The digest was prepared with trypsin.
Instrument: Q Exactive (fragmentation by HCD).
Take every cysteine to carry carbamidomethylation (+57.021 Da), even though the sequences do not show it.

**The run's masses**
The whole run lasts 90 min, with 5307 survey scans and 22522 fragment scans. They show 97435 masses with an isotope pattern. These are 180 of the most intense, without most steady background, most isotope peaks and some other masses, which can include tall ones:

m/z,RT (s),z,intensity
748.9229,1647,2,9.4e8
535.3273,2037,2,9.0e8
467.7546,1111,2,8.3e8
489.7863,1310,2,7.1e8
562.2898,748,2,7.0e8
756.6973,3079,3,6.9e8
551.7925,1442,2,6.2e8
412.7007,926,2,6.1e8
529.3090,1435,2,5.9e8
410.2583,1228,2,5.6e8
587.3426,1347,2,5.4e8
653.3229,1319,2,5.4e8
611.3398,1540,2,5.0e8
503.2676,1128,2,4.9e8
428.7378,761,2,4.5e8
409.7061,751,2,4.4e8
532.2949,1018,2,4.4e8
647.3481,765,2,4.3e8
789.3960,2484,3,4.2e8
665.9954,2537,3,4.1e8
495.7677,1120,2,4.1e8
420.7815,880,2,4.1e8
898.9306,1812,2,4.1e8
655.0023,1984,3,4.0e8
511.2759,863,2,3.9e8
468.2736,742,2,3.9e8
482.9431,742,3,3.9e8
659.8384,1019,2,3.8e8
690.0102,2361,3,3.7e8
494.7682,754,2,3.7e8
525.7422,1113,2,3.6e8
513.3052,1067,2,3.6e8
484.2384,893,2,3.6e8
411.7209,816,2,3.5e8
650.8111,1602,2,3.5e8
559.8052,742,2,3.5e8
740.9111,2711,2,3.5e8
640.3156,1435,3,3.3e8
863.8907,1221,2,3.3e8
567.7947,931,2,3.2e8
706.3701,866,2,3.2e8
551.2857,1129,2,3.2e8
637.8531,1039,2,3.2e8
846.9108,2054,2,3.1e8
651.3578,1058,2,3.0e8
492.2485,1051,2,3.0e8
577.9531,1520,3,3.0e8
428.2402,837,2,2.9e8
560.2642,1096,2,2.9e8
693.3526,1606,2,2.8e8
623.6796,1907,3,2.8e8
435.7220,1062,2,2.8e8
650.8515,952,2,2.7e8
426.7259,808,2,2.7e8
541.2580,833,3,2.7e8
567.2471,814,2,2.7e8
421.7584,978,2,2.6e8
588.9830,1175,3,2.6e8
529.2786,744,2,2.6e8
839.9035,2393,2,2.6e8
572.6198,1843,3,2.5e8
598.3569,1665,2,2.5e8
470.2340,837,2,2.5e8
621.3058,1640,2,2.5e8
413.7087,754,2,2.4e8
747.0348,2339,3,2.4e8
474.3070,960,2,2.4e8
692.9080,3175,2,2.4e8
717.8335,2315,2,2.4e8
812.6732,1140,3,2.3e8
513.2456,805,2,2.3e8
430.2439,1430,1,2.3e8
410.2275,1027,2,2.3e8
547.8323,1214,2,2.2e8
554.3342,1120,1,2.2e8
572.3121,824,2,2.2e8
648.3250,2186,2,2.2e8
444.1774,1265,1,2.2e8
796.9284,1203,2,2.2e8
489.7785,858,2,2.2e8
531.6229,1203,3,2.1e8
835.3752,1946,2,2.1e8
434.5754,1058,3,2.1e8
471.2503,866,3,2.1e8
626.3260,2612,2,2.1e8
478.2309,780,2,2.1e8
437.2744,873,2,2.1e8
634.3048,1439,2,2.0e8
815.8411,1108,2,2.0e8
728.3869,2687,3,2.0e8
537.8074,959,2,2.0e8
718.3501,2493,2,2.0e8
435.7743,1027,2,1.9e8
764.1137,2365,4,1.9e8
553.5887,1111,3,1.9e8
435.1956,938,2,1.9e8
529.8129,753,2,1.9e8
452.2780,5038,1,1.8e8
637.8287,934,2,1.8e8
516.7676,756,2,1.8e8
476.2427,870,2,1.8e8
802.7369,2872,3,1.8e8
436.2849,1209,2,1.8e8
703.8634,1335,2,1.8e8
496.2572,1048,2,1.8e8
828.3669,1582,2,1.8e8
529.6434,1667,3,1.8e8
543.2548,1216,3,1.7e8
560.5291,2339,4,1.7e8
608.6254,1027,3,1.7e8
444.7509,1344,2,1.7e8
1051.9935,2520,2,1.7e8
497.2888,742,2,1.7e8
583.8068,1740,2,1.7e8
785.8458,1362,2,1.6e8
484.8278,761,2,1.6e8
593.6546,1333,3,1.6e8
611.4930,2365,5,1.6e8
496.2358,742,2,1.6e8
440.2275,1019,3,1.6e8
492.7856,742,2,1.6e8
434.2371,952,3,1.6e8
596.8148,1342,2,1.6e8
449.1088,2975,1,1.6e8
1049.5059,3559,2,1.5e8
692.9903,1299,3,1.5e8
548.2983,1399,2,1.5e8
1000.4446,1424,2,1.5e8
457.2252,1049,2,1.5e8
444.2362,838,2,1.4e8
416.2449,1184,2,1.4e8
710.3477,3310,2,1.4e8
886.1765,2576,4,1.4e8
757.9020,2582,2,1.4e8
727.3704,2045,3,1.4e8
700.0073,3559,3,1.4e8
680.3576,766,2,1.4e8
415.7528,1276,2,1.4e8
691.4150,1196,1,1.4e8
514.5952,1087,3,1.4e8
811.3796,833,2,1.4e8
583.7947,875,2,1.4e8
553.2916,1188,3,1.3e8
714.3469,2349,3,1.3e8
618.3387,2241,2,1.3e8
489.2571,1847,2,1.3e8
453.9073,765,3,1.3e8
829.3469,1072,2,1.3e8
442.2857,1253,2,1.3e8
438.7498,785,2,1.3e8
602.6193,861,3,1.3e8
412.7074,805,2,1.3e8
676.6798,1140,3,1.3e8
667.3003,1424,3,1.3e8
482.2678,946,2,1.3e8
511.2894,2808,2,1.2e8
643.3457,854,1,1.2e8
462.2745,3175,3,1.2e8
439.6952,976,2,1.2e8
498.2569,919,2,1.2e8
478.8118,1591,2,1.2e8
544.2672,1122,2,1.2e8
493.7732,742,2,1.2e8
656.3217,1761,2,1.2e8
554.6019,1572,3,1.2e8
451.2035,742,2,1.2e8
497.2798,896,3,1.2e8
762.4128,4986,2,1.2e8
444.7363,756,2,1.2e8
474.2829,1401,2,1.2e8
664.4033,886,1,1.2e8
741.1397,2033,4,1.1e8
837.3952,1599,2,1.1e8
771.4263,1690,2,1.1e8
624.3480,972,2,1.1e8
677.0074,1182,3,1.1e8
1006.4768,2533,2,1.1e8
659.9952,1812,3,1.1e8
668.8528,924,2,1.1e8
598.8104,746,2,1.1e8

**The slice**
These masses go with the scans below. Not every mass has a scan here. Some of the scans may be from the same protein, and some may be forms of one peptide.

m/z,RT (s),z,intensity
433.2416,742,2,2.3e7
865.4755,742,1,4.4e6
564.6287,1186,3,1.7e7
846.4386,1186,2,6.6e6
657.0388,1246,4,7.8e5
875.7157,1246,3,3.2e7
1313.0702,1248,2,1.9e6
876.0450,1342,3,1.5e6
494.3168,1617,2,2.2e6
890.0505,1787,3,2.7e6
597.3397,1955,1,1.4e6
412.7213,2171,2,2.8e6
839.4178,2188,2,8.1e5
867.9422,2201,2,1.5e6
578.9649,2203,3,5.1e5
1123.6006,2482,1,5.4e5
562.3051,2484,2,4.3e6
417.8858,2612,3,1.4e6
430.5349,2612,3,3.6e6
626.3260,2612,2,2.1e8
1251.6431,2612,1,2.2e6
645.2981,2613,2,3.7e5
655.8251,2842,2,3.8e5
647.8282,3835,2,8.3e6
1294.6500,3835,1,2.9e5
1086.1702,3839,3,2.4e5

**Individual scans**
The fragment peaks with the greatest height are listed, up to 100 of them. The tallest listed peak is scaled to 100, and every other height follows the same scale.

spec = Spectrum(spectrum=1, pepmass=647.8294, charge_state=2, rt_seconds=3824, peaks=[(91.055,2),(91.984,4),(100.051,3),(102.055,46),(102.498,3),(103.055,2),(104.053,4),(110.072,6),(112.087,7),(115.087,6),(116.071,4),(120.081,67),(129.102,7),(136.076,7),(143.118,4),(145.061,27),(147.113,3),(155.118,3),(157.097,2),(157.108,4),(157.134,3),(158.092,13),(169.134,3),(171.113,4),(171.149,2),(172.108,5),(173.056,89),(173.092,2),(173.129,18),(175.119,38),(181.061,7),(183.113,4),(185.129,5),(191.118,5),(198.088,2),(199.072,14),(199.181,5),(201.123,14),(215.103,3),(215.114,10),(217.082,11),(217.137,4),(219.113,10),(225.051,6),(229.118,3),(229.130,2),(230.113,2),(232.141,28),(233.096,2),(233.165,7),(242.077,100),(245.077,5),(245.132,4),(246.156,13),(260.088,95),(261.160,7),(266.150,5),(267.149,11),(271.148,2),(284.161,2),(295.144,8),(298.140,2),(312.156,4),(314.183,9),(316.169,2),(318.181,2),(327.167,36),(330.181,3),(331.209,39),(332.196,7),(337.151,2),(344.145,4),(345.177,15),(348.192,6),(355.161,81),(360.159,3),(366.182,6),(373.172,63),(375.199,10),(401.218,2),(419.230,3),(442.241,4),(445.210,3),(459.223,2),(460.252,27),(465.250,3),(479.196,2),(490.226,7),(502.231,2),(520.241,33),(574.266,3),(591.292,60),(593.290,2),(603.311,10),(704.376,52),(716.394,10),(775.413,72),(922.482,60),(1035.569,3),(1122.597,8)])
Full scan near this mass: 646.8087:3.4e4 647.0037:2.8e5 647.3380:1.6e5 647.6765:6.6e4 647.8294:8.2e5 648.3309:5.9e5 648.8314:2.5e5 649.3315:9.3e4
Annotated peaks: 175.119 is y_1, 232.141 is y_2, 331.209 is y_3, 460.252 is y_4, 591.292 is y_5, 704.376 is y_6, 775.413 is y_7, 922.482 is y_8, 1035.569 is y_9, 1122.597 is y_10, 173.056 is b_1, 260.088 is b_2, 373.172 is b_3, 520.241 is b_4, 157.108 is y_1-H2O, 158.092 is y_1-NH3, 215.114 is y_2-NH3, 314.183 is y_3-NH3, 442.241 is y_4-H2O, 574.266 is y_5-NH3, 242.077 is b_2-H2O, 355.161 is b_3-H2O, 502.231 is b_4-H2O, 145.061 is a_1, 345.177 is a_3, 129.102 is int. VG-CO, 157.097 is int. VG, 157.134 is int. AI-CO, 173.129 is int. SL-CO, 183.113 is int. SL-H2O, 185.129 is int. AI, 191.118 is int. FA-CO, 201.123 is int. SL, 217.137 is int. IM-CO, 219.113 is int. FA, 229.118 is int. EV, 233.165 is int. LF-CO, 245.132 is int. IM, 261.160 is int. LF, 316.169 is int. AIM, 330.181 is int. SLF-H2O, 332.196 is int. LFA, 348.192 is int. SLF, 360.159 is int. MEV, 419.230 is int. SLFA, 445.210 is int. AIME, 102.055 is imm(E), 104.053 is imm(M), 112.087 is imm(R-NH3), 120.081 is imm(F)
What it could be:
  [Carbamyl]-ESLFAIMEVGR (prob. 0.90)

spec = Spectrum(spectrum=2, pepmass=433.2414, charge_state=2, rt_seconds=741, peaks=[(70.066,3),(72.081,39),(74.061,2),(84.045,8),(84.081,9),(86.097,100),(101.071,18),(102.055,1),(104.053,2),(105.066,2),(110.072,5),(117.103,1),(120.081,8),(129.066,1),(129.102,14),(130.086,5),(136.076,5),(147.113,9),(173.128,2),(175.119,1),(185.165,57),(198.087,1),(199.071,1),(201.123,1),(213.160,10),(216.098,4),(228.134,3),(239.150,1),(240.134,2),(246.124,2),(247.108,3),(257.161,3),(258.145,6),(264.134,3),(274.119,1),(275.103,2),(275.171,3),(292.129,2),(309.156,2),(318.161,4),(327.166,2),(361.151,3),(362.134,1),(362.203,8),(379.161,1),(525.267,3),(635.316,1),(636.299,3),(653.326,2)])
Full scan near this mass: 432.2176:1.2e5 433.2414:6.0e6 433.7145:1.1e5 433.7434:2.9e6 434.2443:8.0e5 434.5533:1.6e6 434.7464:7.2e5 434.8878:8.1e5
Annotated peaks: 147.113 is y_1, 275.171 is y_2, 362.203 is y_3, 525.267 is y_4, 653.326 is y_5, 327.166 is y_5^2, 213.160 is b_2, 129.102 is y_1-H2O, 130.086 is y_1-NH3, 257.161 is y_2-H2O, 258.145 is y_2-NH3, 635.316 is y_5-H2O, 636.299 is y_5-NH3, 318.161 is y_5-H2O^2, 185.165 is a_2, 198.087 is int. SQ-H2O, 216.098 is int. SQ, 228.134 is int. VQ, 264.134 is int. QY-CO, 292.129 is int. QY, 361.151 is int. QYS-H2O, 379.161 is int. QYS, 72.081 is imm(V), 84.045 is imm(Q-NH3), 84.081 is imm(K-NH3), 86.097 is imm(L/I), 101.071 is imm(Q), 136.076 is imm(Y)
What it could be:
  LVQYSQK (prob. 0.90)

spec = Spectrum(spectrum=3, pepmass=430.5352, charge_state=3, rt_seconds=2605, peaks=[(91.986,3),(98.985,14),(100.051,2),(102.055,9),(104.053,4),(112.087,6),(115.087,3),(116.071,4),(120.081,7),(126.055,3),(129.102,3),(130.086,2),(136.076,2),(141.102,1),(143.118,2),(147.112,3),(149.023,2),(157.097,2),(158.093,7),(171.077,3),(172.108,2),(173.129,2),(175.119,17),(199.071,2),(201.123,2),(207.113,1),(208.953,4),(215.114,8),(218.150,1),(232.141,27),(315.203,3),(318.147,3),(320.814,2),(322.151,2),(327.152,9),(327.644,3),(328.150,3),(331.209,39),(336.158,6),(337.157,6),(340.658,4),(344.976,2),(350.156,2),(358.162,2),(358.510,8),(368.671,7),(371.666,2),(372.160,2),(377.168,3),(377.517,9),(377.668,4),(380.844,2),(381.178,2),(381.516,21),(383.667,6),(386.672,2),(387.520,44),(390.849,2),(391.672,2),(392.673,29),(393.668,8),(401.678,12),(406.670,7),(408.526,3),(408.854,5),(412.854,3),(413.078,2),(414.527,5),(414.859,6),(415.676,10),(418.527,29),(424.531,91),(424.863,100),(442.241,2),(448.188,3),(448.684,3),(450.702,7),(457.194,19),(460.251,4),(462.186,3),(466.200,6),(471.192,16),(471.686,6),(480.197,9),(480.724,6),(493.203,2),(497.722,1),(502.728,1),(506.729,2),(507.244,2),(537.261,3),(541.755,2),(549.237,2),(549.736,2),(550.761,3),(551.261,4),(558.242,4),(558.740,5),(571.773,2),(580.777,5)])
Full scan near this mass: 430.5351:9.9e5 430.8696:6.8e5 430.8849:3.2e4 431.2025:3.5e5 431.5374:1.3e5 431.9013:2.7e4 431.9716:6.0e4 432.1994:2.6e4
Against scan 1, this peptide measures about 5.06 Da lighter. Shared peaks include scan 1's y_1, y_2 and y_3.
Annotated peaks: 175.119 is y_1, 232.141 is y_2, 331.209 is y_3, 371.666 is y_6^2, 320.814 is y_8^3, 537.261 is y_9^2, 358.510 is y_9^3, 580.777 is y_10^2, 387.520 is y_10^3, 158.093 is y_1-NH3, 215.114 is y_2-NH3, 571.773 is y_10-H2O^2, 199.071 is b_2-H2O, 102.055 is a_1, 424.531 is precursor-H2O^3, 424.863 is precursor-NH3^3, 129.102 is int. VG-CO, 157.097 is int. VG, 173.129 is int. SL-CO, 201.123 is int. SL, 104.053 is imm(M), 112.087 is imm(R-NH3), 120.081 is imm(F)
What it could be:
  ESLFAIMEVGR with a calcium ion in place of two protons (+37.947 Da) (unlocalised) (prob. 0.90)

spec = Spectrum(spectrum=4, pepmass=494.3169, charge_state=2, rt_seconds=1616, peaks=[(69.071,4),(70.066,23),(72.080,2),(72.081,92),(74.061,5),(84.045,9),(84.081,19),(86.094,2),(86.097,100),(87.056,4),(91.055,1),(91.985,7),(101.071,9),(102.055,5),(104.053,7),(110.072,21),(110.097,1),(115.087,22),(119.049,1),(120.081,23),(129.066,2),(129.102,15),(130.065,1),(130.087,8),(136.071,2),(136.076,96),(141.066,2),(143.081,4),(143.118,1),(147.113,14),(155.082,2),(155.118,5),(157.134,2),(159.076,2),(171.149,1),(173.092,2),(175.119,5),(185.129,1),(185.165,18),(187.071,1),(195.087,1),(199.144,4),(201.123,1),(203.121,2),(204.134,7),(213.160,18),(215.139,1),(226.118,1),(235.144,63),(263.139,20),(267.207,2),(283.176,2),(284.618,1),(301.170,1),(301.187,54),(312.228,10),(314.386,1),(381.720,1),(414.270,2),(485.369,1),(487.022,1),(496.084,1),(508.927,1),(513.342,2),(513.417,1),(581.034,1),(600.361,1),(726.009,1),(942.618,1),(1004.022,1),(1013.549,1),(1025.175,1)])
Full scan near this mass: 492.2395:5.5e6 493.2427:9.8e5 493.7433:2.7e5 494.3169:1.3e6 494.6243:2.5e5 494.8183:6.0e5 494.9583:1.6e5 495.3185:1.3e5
Annotated peaks: 147.113 is y_1, 204.134 is y_2, 301.187 is y_3, 414.270 is y_4, 513.342 is y_5, 263.139 is b_2, 129.102 is y_1-H2O, 130.087 is y_1-NH3, 283.176 is y_3-H2O, 235.144 is a_2, 155.082 is int. PG, 171.149 is int. VV-CO, 185.165 is int. VI-CO, 199.144 is int. VV, 213.160 is int. VI, 312.228 is int. VIV, 70.066 is imm(P), 72.081 is imm(V), 84.081 is imm(K-NH3), 86.097 is imm(L/I), 136.076 is imm(Y)
What it could be:
  YVIVVIPGK (prob. 0.99)

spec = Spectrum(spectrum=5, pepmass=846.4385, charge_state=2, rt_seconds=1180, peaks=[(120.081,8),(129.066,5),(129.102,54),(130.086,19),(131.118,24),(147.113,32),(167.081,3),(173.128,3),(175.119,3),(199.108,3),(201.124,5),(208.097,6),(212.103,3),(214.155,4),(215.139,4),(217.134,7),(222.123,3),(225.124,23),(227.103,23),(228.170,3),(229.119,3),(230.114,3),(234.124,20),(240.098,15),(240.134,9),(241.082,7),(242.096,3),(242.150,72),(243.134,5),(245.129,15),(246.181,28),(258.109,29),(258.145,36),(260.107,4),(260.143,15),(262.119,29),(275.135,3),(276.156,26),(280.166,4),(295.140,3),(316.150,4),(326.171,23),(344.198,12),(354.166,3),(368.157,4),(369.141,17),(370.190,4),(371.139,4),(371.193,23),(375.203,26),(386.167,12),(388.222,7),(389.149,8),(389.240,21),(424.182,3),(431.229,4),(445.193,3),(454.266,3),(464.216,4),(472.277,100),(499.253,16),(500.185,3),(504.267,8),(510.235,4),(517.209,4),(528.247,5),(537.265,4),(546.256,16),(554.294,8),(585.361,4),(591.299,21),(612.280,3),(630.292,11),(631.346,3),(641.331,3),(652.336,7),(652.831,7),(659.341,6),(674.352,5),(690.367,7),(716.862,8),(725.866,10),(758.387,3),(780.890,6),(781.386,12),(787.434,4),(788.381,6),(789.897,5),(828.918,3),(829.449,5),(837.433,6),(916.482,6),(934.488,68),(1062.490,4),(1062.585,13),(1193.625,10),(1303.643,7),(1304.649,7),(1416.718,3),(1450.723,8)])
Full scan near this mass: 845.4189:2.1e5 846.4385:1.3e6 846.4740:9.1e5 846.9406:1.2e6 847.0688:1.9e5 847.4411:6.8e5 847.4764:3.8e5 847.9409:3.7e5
Annotated peaks: 147.113 is y_1, 276.156 is y_2, 389.240 is y_3, 504.267 is y_4, 591.299 is y_5, 690.367 is y_6, 837.433 is y_7, 934.488 is y_8, 1062.585 is y_9, 1193.625 is y_10, 1450.723 is y_12, 725.866 is y_12^2, 789.897 is y_13^2, 242.150 is b_2, 371.193 is b_3, 499.253 is b_4, 630.292 is b_5, 758.387 is b_6, 1303.643 is b_11, 1416.718 is b_12, 129.102 is y_1-H2O, 130.086 is y_1-NH3, 258.145 is y_2-H2O, 916.482 is y_8-H2O, 1304.649 is y_11-NH3, 652.336 is y_11-H2O^2, 652.831 is y_11-NH3^2, 716.862 is y_12-H2O^2, 780.890 is y_13-H2O^2, 781.386 is y_13-NH3^2, 225.124 is b_2-NH3, 354.166 is b_3-NH3, 612.280 is b_5-H2O, 214.155 is a_2, 201.124 is int. DI-CO, 215.139 is int. IE-CO, 217.134 is int. PF-CO, 229.119 is int. DI, 230.114 is int. QE-CO, 240.098 is int. QE-H2O, 243.134 is int. IE, 245.129 is int. PF, 258.109 is int. QE, 260.107 is int. QM, 260.143 is int. MK, 316.150 is int. SDI, 344.198 is int. PFV, 368.157 is int. QEQ-H2O, 371.139 is int. EQM-H2O, 386.167 is int. QEQ, 389.149 is int. EQM, 431.229 is int. PFVS, 445.193 is int. SDIE, 517.209 is int. QEQM, 546.256 is int. PFVSD, 659.341 is int. PFVSDI, 120.081 is imm(F)
What it could be:
  IQEQMKPFVSDIEK (prob. 0.99)

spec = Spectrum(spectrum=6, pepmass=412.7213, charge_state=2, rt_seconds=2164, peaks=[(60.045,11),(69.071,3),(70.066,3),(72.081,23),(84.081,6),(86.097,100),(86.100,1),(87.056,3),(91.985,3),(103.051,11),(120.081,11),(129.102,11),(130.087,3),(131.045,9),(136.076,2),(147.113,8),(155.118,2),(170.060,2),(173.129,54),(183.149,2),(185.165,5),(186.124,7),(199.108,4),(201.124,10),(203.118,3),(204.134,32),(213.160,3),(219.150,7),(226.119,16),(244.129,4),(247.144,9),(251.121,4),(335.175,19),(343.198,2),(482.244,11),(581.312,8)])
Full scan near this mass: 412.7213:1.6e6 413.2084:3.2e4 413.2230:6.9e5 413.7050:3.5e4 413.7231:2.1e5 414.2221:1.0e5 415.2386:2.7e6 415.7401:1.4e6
Annotated peaks: 147.113 is y_1, 204.134 is y_2, 335.175 is y_3, 482.244 is y_4, 581.312 is y_5, 131.045 is b_1, 244.129 is b_2, 343.198 is b_3, 129.102 is y_1-H2O, 130.087 is y_1-NH3, 186.124 is y_2-H2O, 226.119 is b_2-H2O, 103.051 is a_1, 185.165 is int. IV-CO, 213.160 is int. IV, 219.150 is int. VF-CO, 247.144 is int. VF, 60.045 is imm(S), 72.081 is imm(V), 84.081 is imm(K-NH3), 86.097 is imm(L/I), 120.081 is imm(F)
What it could be:
  [Carbamyl]-SIVFMGK (prob. 0.90)

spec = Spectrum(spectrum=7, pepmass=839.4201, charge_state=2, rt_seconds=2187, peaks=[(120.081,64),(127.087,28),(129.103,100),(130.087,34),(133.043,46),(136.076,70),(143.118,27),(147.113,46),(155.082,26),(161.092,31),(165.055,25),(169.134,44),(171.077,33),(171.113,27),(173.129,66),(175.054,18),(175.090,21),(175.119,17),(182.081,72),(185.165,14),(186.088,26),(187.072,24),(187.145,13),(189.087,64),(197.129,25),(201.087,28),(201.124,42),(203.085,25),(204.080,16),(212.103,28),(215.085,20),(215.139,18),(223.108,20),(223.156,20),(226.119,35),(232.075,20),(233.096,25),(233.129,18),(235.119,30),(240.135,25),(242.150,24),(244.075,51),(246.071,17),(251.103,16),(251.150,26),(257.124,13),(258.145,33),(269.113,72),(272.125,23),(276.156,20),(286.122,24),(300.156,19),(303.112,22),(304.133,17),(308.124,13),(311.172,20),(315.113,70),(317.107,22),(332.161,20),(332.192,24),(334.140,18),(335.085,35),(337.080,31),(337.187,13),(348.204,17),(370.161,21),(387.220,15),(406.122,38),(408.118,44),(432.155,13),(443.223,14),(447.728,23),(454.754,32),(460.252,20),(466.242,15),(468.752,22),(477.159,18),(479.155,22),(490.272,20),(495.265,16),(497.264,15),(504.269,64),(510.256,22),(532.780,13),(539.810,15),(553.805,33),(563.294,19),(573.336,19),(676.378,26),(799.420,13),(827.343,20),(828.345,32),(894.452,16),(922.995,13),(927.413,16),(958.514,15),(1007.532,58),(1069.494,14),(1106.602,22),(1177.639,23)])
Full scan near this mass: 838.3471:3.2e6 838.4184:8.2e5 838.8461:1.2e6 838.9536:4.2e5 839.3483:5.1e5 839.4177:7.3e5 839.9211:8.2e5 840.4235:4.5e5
Annotated peaks: 182.081 is y_1, 269.113 is y_2, 370.161 is y_3, 348.204 is b_3, 676.378 is b_6, 387.220 is b_7^2, 468.752 is b_8^2, 1007.532 is b_9, 504.269 is b_9^2, 1106.602 is b_10, 553.805 is b_10^2, 1177.639 is b_11, 251.103 is y_2-H2O, 495.265 is b_9-H2O^2, 136.076 is imm(Y)
What it could be:
  LPHLTNPYAVAMTSY (prob. 0.99)

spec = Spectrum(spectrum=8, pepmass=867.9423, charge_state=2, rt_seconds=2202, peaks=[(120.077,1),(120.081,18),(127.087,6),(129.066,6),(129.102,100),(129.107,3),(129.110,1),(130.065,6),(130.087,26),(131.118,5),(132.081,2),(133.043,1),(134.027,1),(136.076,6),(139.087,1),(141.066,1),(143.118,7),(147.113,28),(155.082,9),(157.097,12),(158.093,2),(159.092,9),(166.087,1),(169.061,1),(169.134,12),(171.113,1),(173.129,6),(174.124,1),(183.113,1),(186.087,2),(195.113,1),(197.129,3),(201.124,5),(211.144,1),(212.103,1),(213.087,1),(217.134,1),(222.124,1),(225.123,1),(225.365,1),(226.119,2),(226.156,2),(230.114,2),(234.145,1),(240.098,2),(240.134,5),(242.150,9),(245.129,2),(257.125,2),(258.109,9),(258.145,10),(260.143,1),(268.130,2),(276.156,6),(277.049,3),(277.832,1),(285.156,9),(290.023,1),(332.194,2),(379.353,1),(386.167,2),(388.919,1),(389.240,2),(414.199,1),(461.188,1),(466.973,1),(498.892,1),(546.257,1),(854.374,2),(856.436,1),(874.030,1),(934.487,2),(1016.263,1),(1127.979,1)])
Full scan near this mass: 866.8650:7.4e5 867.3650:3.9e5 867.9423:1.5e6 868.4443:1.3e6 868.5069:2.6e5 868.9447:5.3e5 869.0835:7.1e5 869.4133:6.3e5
Against scan 5, this peptide measures about 43.01 Da heavier. The peaks in common include that scan's y_1, y_2, y_3 and y_8. Moved by the same mass: scan 5's b_2 to 285.156, b_3 to 414.199.
Annotated peaks: 147.113 is y_1, 276.156 is y_2, 389.240 is y_3, 934.487 is y_8, 157.097 is b_1, 285.156 is b_2, 414.199 is b_3, 130.087 is y_1-NH3, 258.145 is y_2-H2O, 268.130 is b_2-NH3, 129.102 is a_1, 217.134 is int. PF-CO, 226.156 is int. KP, 230.114 is int. QE-CO, 240.098 is int. QE-H2O, 245.129 is int. PF, 258.109 is int. QE, 260.143 is int. MK, 386.167 is int. QEQ, 546.257 is int. PFVSD, 120.081 is imm(F)
What it could be:
  [Carbamyl]-IQEQMKPFVSDIEK (prob. 0.90)

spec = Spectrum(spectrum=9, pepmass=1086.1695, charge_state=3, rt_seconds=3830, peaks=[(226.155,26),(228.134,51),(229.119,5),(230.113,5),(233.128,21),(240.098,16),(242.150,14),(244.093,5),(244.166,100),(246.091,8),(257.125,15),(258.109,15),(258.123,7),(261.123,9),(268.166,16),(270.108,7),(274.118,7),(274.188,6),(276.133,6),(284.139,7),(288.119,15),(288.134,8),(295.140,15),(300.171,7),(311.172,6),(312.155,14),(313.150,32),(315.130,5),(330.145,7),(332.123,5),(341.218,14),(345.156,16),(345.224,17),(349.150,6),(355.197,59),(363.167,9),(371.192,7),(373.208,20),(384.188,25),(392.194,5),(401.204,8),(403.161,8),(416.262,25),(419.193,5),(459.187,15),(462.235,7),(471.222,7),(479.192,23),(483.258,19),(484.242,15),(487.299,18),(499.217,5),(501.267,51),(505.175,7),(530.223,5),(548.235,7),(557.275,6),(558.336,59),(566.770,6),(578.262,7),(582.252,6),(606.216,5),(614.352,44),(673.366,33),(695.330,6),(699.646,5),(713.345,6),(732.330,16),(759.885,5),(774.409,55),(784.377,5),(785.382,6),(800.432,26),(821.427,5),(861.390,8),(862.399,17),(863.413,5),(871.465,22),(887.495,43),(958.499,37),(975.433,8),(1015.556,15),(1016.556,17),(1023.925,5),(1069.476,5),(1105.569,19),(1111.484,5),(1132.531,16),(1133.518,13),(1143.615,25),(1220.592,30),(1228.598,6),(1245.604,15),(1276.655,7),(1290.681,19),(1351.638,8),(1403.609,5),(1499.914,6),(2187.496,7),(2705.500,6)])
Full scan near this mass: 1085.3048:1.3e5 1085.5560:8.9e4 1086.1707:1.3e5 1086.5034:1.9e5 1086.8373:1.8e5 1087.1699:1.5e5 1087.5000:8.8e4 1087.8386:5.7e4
Annotated peaks: 244.166 is y_2, 373.208 is y_3, 501.267 is y_4, 614.352 is y_5, 800.432 is y_6, 871.465 is y_7, 958.499 is y_8, 1105.569 is y_9, 1220.592 is y_10, 1351.638 is y_11, 401.204 is b_4, 713.345 is b_7, 784.377 is b_8, 1132.531 is b_11, 1245.604 is b_12, 226.155 is y_2-H2O, 355.197 is y_3-H2O, 483.258 is y_4-H2O, 484.242 is y_4-NH3, 268.166 is b_3-H2O, 695.330 is b_7-H2O, 1228.598 is b_12-NH3, 295.140 is int. PSQ-H2O, 313.150 is int. PSQ, 345.156 is int. SAW, 349.150 is int. SNF, 371.192 is int. IQE, 384.188 is int. PSQA, 403.161 is int. WTD, 462.235 is int. SNFL, 471.222 is int. PSQAS, 557.275 is int. WIQE
What it could be:
  ALTDPSQASNFLWTDGSNMDFSAWIQEPK (prob. 0.99)

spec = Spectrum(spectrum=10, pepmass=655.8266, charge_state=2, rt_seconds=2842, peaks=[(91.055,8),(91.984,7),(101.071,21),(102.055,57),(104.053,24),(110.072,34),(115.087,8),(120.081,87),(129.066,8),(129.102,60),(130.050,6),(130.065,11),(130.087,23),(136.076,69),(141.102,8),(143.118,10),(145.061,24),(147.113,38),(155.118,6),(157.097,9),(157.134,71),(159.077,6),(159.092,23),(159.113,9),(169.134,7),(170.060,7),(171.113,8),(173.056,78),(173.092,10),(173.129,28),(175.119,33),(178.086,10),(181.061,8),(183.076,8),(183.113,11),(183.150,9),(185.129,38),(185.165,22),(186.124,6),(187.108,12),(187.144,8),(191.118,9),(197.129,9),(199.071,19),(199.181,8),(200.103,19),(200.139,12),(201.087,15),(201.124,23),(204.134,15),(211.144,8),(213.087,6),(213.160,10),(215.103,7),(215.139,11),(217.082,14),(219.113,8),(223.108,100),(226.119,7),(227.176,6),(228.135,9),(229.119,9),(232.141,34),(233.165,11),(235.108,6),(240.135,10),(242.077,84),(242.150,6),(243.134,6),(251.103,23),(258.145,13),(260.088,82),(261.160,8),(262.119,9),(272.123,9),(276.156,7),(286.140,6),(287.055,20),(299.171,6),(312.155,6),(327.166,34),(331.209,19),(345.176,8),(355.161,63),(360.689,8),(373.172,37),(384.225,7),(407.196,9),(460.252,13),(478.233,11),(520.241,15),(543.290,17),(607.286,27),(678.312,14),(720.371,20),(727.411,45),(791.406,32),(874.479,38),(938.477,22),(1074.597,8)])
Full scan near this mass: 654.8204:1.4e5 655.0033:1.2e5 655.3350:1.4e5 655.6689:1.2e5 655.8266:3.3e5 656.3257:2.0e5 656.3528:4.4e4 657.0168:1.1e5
Against scan 1, this peptide measures about 15.99 Da heavier. The peaks in common include that scan's b_1, b_2, b_3, b_4, y_1, y_2, y_3 and y_4. Shifted by that mass: scan 1's y_5 to 607.286, y_6 to 720.371, y_7 to 791.406, y_8 to 938.477.
Annotated peaks: 175.119 is y_1, 232.141 is y_2, 331.209 is y_3, 460.252 is y_4, 607.286 is y_5, 720.371 is y_6, 360.689 is y_6^2, 791.406 is y_7, 938.477 is y_8, 173.056 is b_1, 260.088 is b_2, 373.172 is b_3, 520.241 is b_4, 543.290 is y_5-CH4SO, 727.411 is y_7-CH4SO, 874.479 is y_8-CH4SO, 1074.597 is y_10-CH4SO, 242.077 is b_2-H2O, 355.161 is b_3-H2O, 145.061 is a_1, 345.176 is a_3, 286.140 is int. EVG, 102.055 is imm(E), 104.053 is imm(M), 120.081 is imm(F)
What it could be:
  [Carbamyl]-ESLFAIM[Oxidation]EVGR (prob. 0.90)

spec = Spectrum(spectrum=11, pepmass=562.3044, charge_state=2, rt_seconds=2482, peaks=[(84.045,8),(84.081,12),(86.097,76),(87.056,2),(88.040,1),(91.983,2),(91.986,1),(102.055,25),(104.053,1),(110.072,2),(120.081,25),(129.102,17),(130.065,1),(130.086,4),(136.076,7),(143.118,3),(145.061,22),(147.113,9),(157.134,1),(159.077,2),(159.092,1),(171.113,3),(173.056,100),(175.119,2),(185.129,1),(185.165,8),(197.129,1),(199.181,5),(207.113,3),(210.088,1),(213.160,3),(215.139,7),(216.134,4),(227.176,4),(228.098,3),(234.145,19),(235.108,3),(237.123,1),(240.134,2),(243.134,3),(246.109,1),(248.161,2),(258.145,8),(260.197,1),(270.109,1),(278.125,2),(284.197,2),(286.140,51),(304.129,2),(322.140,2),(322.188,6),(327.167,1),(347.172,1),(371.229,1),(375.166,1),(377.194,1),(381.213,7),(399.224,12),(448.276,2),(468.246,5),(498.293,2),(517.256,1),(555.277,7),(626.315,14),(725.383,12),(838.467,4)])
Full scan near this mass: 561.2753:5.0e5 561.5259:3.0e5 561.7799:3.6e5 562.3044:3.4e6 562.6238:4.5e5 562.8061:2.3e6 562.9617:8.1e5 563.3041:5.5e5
Annotated peaks: 147.113 is y_1, 248.161 is y_2, 468.246 is y_4, 555.277 is y_5, 725.383 is y_7, 838.467 is y_8, 171.113 is b_2, 286.140 is b_3, 399.224 is b_4, 129.102 is y_1-H2O, 130.086 is y_1-NH3, 381.213 is b_4-H2O, 143.118 is a_2, 258.145 is a_3, 371.229 is a_4, 284.197 is int. ILG, 304.129 is int. GYT-H2O, 322.140 is int. GYT, 84.081 is imm(K-NH3), 86.097 is imm(L/I), 88.040 is imm(D), 136.076 is imm(Y)
What it could be:
  AVDILGSGYTK (prob. 0.99)

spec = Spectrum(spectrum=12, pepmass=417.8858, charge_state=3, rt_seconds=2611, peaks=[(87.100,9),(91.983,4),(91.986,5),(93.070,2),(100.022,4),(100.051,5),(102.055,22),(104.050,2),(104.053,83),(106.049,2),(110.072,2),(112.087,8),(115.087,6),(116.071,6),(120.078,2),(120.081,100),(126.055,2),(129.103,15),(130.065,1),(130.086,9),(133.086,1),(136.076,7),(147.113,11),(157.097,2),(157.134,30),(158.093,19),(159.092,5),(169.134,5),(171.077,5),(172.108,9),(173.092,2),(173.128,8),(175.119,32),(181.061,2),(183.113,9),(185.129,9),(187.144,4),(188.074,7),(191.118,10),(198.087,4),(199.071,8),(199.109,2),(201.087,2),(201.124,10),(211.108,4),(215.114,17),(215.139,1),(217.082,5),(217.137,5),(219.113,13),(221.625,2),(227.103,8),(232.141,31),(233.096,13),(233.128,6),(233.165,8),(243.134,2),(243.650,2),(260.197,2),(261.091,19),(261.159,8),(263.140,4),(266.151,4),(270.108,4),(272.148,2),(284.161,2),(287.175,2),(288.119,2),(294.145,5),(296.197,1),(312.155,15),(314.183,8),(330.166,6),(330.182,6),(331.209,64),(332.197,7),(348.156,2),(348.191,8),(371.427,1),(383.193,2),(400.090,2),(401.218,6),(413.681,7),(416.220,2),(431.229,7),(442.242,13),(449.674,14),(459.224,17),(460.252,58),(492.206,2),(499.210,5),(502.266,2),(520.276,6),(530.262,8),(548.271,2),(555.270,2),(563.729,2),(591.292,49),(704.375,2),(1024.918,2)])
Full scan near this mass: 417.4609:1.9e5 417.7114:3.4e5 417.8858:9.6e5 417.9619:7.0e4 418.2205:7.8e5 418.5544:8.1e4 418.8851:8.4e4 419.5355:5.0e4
Compared with scan 3, this peptide measures about 37.95 Da lighter. Shared peaks include that scan's y_1, y_2 and y_3.
Annotated peaks: 175.119 is y_1, 232.141 is y_2, 331.209 is y_3, 460.252 is y_4, 591.292 is y_5, 704.375 is y_6, 217.082 is b_2, 330.166 is b_3, 548.271 is b_5, 158.093 is y_1-NH3, 215.114 is y_2-NH3, 314.183 is y_3-NH3, 442.242 is y_4-H2O, 221.625 is y_4-H2O^2, 199.071 is b_2-H2O, 312.155 is b_3-H2O, 459.224 is b_4-H2O, 530.262 is b_5-H2O, 102.055 is a_1, 520.276 is a_5, 129.103 is int. VG-CO, 157.097 is int. VG, 157.134 is int. AI-CO, 173.128 is int. SL-CO, 183.113 is int. SL-H2O, 185.129 is int. AI, 191.118 is int. FA-CO, 201.124 is int. SL, 219.113 is int. FA, 233.096 is int. ME-CO, 233.165 is int. LF-CO, 261.091 is int. ME, 261.159 is int. LF, 330.182 is int. SLF-H2O, 332.197 is int. LFA, 348.191 is int. SLF, 104.053 is imm(M), 112.087 is imm(R-NH3), 120.081 is imm(F)
What it could be:
  ESLFAIMEVGR (prob. 0.99)

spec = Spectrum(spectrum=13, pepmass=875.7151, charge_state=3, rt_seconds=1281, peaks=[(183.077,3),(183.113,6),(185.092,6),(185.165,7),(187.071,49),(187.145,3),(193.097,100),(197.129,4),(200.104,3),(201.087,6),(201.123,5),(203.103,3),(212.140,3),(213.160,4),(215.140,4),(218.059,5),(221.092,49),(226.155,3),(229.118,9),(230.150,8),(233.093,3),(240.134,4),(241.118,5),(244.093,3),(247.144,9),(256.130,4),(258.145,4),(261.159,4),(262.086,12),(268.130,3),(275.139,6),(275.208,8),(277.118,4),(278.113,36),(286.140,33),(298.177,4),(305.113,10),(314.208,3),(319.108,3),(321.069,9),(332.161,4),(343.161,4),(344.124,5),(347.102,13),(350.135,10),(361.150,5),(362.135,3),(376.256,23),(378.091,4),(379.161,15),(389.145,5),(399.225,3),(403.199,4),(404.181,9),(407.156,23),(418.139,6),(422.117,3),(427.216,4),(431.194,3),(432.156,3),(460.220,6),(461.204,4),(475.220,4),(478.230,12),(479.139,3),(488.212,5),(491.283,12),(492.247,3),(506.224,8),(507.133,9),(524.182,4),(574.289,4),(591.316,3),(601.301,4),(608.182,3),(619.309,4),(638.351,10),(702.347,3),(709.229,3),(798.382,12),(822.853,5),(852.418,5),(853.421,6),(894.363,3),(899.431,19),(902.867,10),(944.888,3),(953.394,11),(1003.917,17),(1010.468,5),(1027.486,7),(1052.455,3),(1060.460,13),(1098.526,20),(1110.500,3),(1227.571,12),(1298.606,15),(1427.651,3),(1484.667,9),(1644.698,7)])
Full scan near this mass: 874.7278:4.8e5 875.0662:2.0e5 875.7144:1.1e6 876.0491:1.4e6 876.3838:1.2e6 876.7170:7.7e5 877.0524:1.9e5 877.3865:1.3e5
Annotated peaks: 275.208 is y_2, 376.256 is y_3, 491.283 is y_4, 638.351 is y_5, 798.382 is y_6, 899.431 is y_7, 1027.486 is y_8, 1098.526 is y_9, 1227.571 is y_10, 1298.606 is y_11, 1427.651 is y_12, 1484.667 is y_13, 1644.698 is y_14, 822.853 is y_14^2, 902.867 is y_15^2, 953.394 is y_16^2, 1003.917 is y_17^2, 1060.460 is y_18^2, 221.092 is b_2, 278.113 is b_3, 407.156 is b_4, 506.224 is b_5, 619.309 is b_6, 1010.468 is y_8-NH3, 894.363 is y_15-NH3^2, 944.888 is y_16-NH3^2, 389.145 is b_4-H2O, 488.212 is b_5-H2O, 601.301 is b_6-H2O, 702.347 is b_7-H2O, 193.097 is a_2, 379.161 is a_4, 478.230 is a_5, 591.316 is a_6, 183.077 is int. EA-H2O, 185.092 is int. TT-H2O, 185.165 is int. VL-CO, 187.071 is int. GE, 187.145 is int. LT-CO, 197.129 is int. LT-H2O, 200.104 is int. AQ, 201.087 is int. EA, 201.123 is int. EV-CO, 203.103 is int. TT, 212.140 is int. TK-H2O, 213.160 is int. VL, 215.140 is int. LT, 218.059 is int. CG, 229.118 is int. EV, 230.150 is int. TK, 262.086 is int. TC, 268.130 is int. GEV-H2O, 286.140 is int. GEV, 314.208 is int. VLT, 321.069 is int. CC, 347.102 is int. CGE, 350.135 is int. YGE, 378.091 is int. CCG, 399.225 is int. GEVL, 418.139 is int. CGEA, 422.117 is int. TCC, 479.139 is int. TCCG, 492.247 is int. FDTK, 507.133 is int. CCGE, 524.182 is int. TCFD
What it could be:
  GYGEVLTTCCGEAEAQTCFDTKK (prob. 0.99)

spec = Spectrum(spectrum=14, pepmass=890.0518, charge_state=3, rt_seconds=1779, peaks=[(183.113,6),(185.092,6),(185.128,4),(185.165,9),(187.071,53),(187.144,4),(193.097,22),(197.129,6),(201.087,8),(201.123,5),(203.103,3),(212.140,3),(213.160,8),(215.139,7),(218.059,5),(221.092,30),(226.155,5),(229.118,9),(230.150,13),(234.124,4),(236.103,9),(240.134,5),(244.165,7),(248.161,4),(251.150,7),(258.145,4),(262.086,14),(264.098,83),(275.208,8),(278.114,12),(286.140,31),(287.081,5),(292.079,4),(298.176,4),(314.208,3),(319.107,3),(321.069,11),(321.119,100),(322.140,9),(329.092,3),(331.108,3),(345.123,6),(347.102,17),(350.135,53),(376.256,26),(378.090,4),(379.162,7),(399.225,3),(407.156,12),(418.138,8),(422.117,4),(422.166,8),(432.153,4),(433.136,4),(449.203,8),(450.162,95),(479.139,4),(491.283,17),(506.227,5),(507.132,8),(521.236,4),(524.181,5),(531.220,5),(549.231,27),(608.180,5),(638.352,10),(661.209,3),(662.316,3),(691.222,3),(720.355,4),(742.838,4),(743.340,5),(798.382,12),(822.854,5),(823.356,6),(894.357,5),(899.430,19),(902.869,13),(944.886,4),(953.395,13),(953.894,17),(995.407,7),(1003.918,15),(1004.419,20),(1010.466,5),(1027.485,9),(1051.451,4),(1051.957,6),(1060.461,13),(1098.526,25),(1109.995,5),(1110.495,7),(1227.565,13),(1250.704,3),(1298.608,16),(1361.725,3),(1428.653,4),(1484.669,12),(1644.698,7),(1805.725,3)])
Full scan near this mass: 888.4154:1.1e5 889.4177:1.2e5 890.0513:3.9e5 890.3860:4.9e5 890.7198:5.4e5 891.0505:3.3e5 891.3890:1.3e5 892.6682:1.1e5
Compared with scan 13, the neutral mass is about 43.01 Da heavier. The peaks in common include that scan's y_11, y_13, y_14, y_14^2, y_15^2, y_16^2, y_17^2 and y_18^2. Moved by the same mass: that scan's b_2 to 264.098, b_3 to 321.119, b_4 to 450.162, b_5 to 549.231, b_6 to 662.316.
Annotated peaks: 275.208 is y_2, 376.256 is y_3, 491.283 is y_4, 638.352 is y_5, 798.382 is y_6, 899.430 is y_7, 1027.485 is y_8, 1098.526 is y_9, 1227.565 is y_10, 1298.608 is y_11, 1484.669 is y_13, 742.838 is y_13^2, 1644.698 is y_14, 822.854 is y_14^2, 902.869 is y_15^2, 953.395 is y_16^2, 1003.918 is y_17^2, 1060.461 is y_18^2, 1109.995 is y_19^2, 264.098 is b_2, 321.119 is b_3, 450.162 is b_4, 549.231 is b_5, 662.316 is b_6, 1010.466 is y_8-NH3, 894.357 is y_15-NH3^2, 944.886 is y_16-NH3^2, 995.407 is y_17-NH3^2, 1051.451 is y_18-H2O^2, 432.153 is b_4-H2O, 531.220 is b_5-H2O, 236.103 is a_2, 422.166 is a_4, 521.236 is a_5, 185.092 is int. TT-H2O, 185.165 is int. VL-CO, 187.071 is int. GE, 187.144 is int. LT-CO, 193.097 is int. YG-CO, 197.129 is int. LT-H2O, 201.087 is int. EA, 201.123 is int. EV-CO, 203.103 is int. TT, 212.140 is int. TK-H2O, 213.160 is int. VL, 215.139 is int. LT, 218.059 is int. CG, 221.092 is int. YG, 229.118 is int. EV, 230.150 is int. TK, 262.086 is int. TC, 286.140 is int. GEV, 314.208 is int. VLT, 321.069 is int. CC, 329.092 is int. CGE-H2O, 347.102 is int. CGE, 350.135 is int. YGE, 378.090 is int. CCG, 399.225 is int. GEVL, 418.138 is int. CGEA, 422.117 is int. TCC, 449.203 is int. YGEV, 479.139 is int. TCCG, 507.132 is int. CCGE, 524.181 is int. TCFD, 743.340 is y_13^2+i, 823.356 is y_14^2+i, 953.894 is y_16^2+i, 1004.419 is y_17^2+i, 1051.957 is y_18-H2O^2+i, 1110.495 is y_19^2+i
What it could be:
  [Carbamyl]-GYGEVLTTCCGEAEAQTCFDTKK (prob. 0.80)
  something else (prob. 0.20)

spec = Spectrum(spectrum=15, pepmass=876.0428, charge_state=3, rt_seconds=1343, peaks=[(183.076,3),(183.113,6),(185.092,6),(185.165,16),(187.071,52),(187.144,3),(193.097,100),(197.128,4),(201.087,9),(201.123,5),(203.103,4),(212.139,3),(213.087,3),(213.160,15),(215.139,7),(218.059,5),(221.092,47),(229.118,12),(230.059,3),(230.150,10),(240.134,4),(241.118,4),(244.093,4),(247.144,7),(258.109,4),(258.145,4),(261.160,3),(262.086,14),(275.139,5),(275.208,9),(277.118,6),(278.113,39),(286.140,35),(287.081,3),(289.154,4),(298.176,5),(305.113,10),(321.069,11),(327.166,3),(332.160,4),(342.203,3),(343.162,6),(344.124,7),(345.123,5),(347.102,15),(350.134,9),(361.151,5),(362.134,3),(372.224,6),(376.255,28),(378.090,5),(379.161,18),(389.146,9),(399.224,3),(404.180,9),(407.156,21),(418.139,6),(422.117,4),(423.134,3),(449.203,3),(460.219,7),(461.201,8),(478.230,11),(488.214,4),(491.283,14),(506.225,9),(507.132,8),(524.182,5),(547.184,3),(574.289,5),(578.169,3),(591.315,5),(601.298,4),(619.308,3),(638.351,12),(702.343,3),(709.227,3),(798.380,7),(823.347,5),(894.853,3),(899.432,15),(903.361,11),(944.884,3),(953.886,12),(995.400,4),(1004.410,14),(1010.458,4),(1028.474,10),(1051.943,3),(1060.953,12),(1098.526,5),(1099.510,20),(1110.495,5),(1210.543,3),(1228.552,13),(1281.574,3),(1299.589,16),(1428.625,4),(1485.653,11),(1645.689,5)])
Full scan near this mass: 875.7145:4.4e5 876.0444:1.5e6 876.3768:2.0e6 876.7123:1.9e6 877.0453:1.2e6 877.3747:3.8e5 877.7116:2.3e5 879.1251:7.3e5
Relative to scan 13, this peptide measures about 0.98 Da heavier. Shared peaks include that scan's b_5, b_6, y_2, y_3, y_4, y_5, y_6 and y_7. Shifted by that mass: that scan's y_8 to 1028.474, y_9 to 1099.510, y_10 to 1228.552, y_11 to 1299.589, y_12 to 1428.625.
Annotated peaks: 275.208 is y_2, 376.255 is y_3, 491.283 is y_4, 638.351 is y_5, 798.380 is y_6, 899.432 is y_7, 1028.474 is y_8, 1099.510 is y_9, 1228.552 is y_10, 1299.589 is y_11, 1428.625 is y_12, 1485.653 is y_13, 1645.689 is y_14, 823.347 is y_14^2, 903.361 is y_15^2, 953.886 is y_16^2, 1004.410 is y_17^2, 1060.953 is y_18^2, 1110.495 is y_19^2, 221.092 is b_2, 278.113 is b_3, 407.156 is b_4, 506.225 is b_5, 619.308 is b_6, 1010.458 is y_8-H2O, 1210.543 is y_10-H2O, 1281.574 is y_11-H2O, 894.853 is y_15-NH3^2, 944.884 is y_16-H2O^2, 995.400 is y_17-H2O^2, 1051.943 is y_18-H2O^2, 389.146 is b_4-H2O, 488.214 is b_5-H2O, 601.298 is b_6-H2O, 702.343 is b_7-H2O, 193.097 is a_2, 379.161 is a_4, 478.230 is a_5, 591.315 is a_6, 183.076 is int. EA-H2O, 185.092 is int. TT-H2O, 185.165 is int. VL-CO, 187.071 is int. GE, 187.144 is int. LT-CO, 197.128 is int. LT-H2O, 201.087 is int. EA, 201.123 is int. EV-CO, 203.103 is int. TT, 212.139 is int. TK-H2O, 213.160 is int. VL, 215.139 is int. LT, 218.059 is int. CG, 229.118 is int. EV, 230.150 is int. TK, 258.109 is int. GEA, 262.086 is int. TC, 286.140 is int. GEV, 321.069 is int. CC, 342.203 is int. EVL, 347.102 is int. CGE, 350.134 is int. YGE, 378.090 is int. CCG, 399.224 is int. GEVL, 418.139 is int. CGEA, 422.117 is int. TCC, 423.134 is int. CFD, 449.203 is int. YGEV, 507.132 is int. CCGE, 524.182 is int. TCFD
What it could be:
  GYGEVLTTCCGEAEAQ[Deamidated]TCFDTKK (prob. 0.99)

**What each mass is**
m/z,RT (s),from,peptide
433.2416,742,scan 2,LVQYSQK
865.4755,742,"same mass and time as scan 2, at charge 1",LVQYSQK
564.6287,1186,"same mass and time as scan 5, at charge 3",IQEQMKPFVSDIEK
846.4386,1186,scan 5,IQEQMKPFVSDIEK
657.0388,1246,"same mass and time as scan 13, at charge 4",GYGEVLTTCCGEAEAQTCFDTKK
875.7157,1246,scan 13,GYGEVLTTCCGEAEAQTCFDTKK
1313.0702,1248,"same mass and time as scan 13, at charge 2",GYGEVLTTCCGEAEAQTCFDTKK
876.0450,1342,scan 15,GYGEVLTTCCGEAEAQ[Deamidated]TCFDTKK
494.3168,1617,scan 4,YVIVVIPGK
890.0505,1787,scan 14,[Carbamyl]-GYGEVLTTCCGEAEAQTCFDTKK (uncertain)
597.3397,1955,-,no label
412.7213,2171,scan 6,[Carbamyl]-SIVFMGK
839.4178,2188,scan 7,LPHLTNPYAVAMTSY
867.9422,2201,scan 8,[Carbamyl]-IQEQMKPFVSDIEK
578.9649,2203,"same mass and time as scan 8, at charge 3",[Carbamyl]-IQEQMKPFVSDIEK
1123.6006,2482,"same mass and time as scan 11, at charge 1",AVDILGSGYTK
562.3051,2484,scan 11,AVDILGSGYTK
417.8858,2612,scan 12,ESLFAIMEVGR
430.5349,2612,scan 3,"ESLFAIMEVGR, carrying a calcium ion in place of two protons (+37.947 Da) at an undetermined site"
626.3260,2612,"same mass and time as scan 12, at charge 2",ESLFAIMEVGR
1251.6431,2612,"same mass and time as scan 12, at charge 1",ESLFAIMEVGR
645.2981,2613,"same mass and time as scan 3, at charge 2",ESLFAIMEVGR with a calcium ion in place of two protons (+37.947 Da); the site is not settled
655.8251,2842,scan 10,[Carbamyl]-ESLFAIM[Oxidation]EVGR
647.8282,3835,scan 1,[Carbamyl]-ESLFAIMEVGR
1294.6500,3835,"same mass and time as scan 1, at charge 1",[Carbamyl]-ESLFAIMEVGR
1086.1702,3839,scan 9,ALTDPSQASNFLWTDGSNMDFSAWIQEPK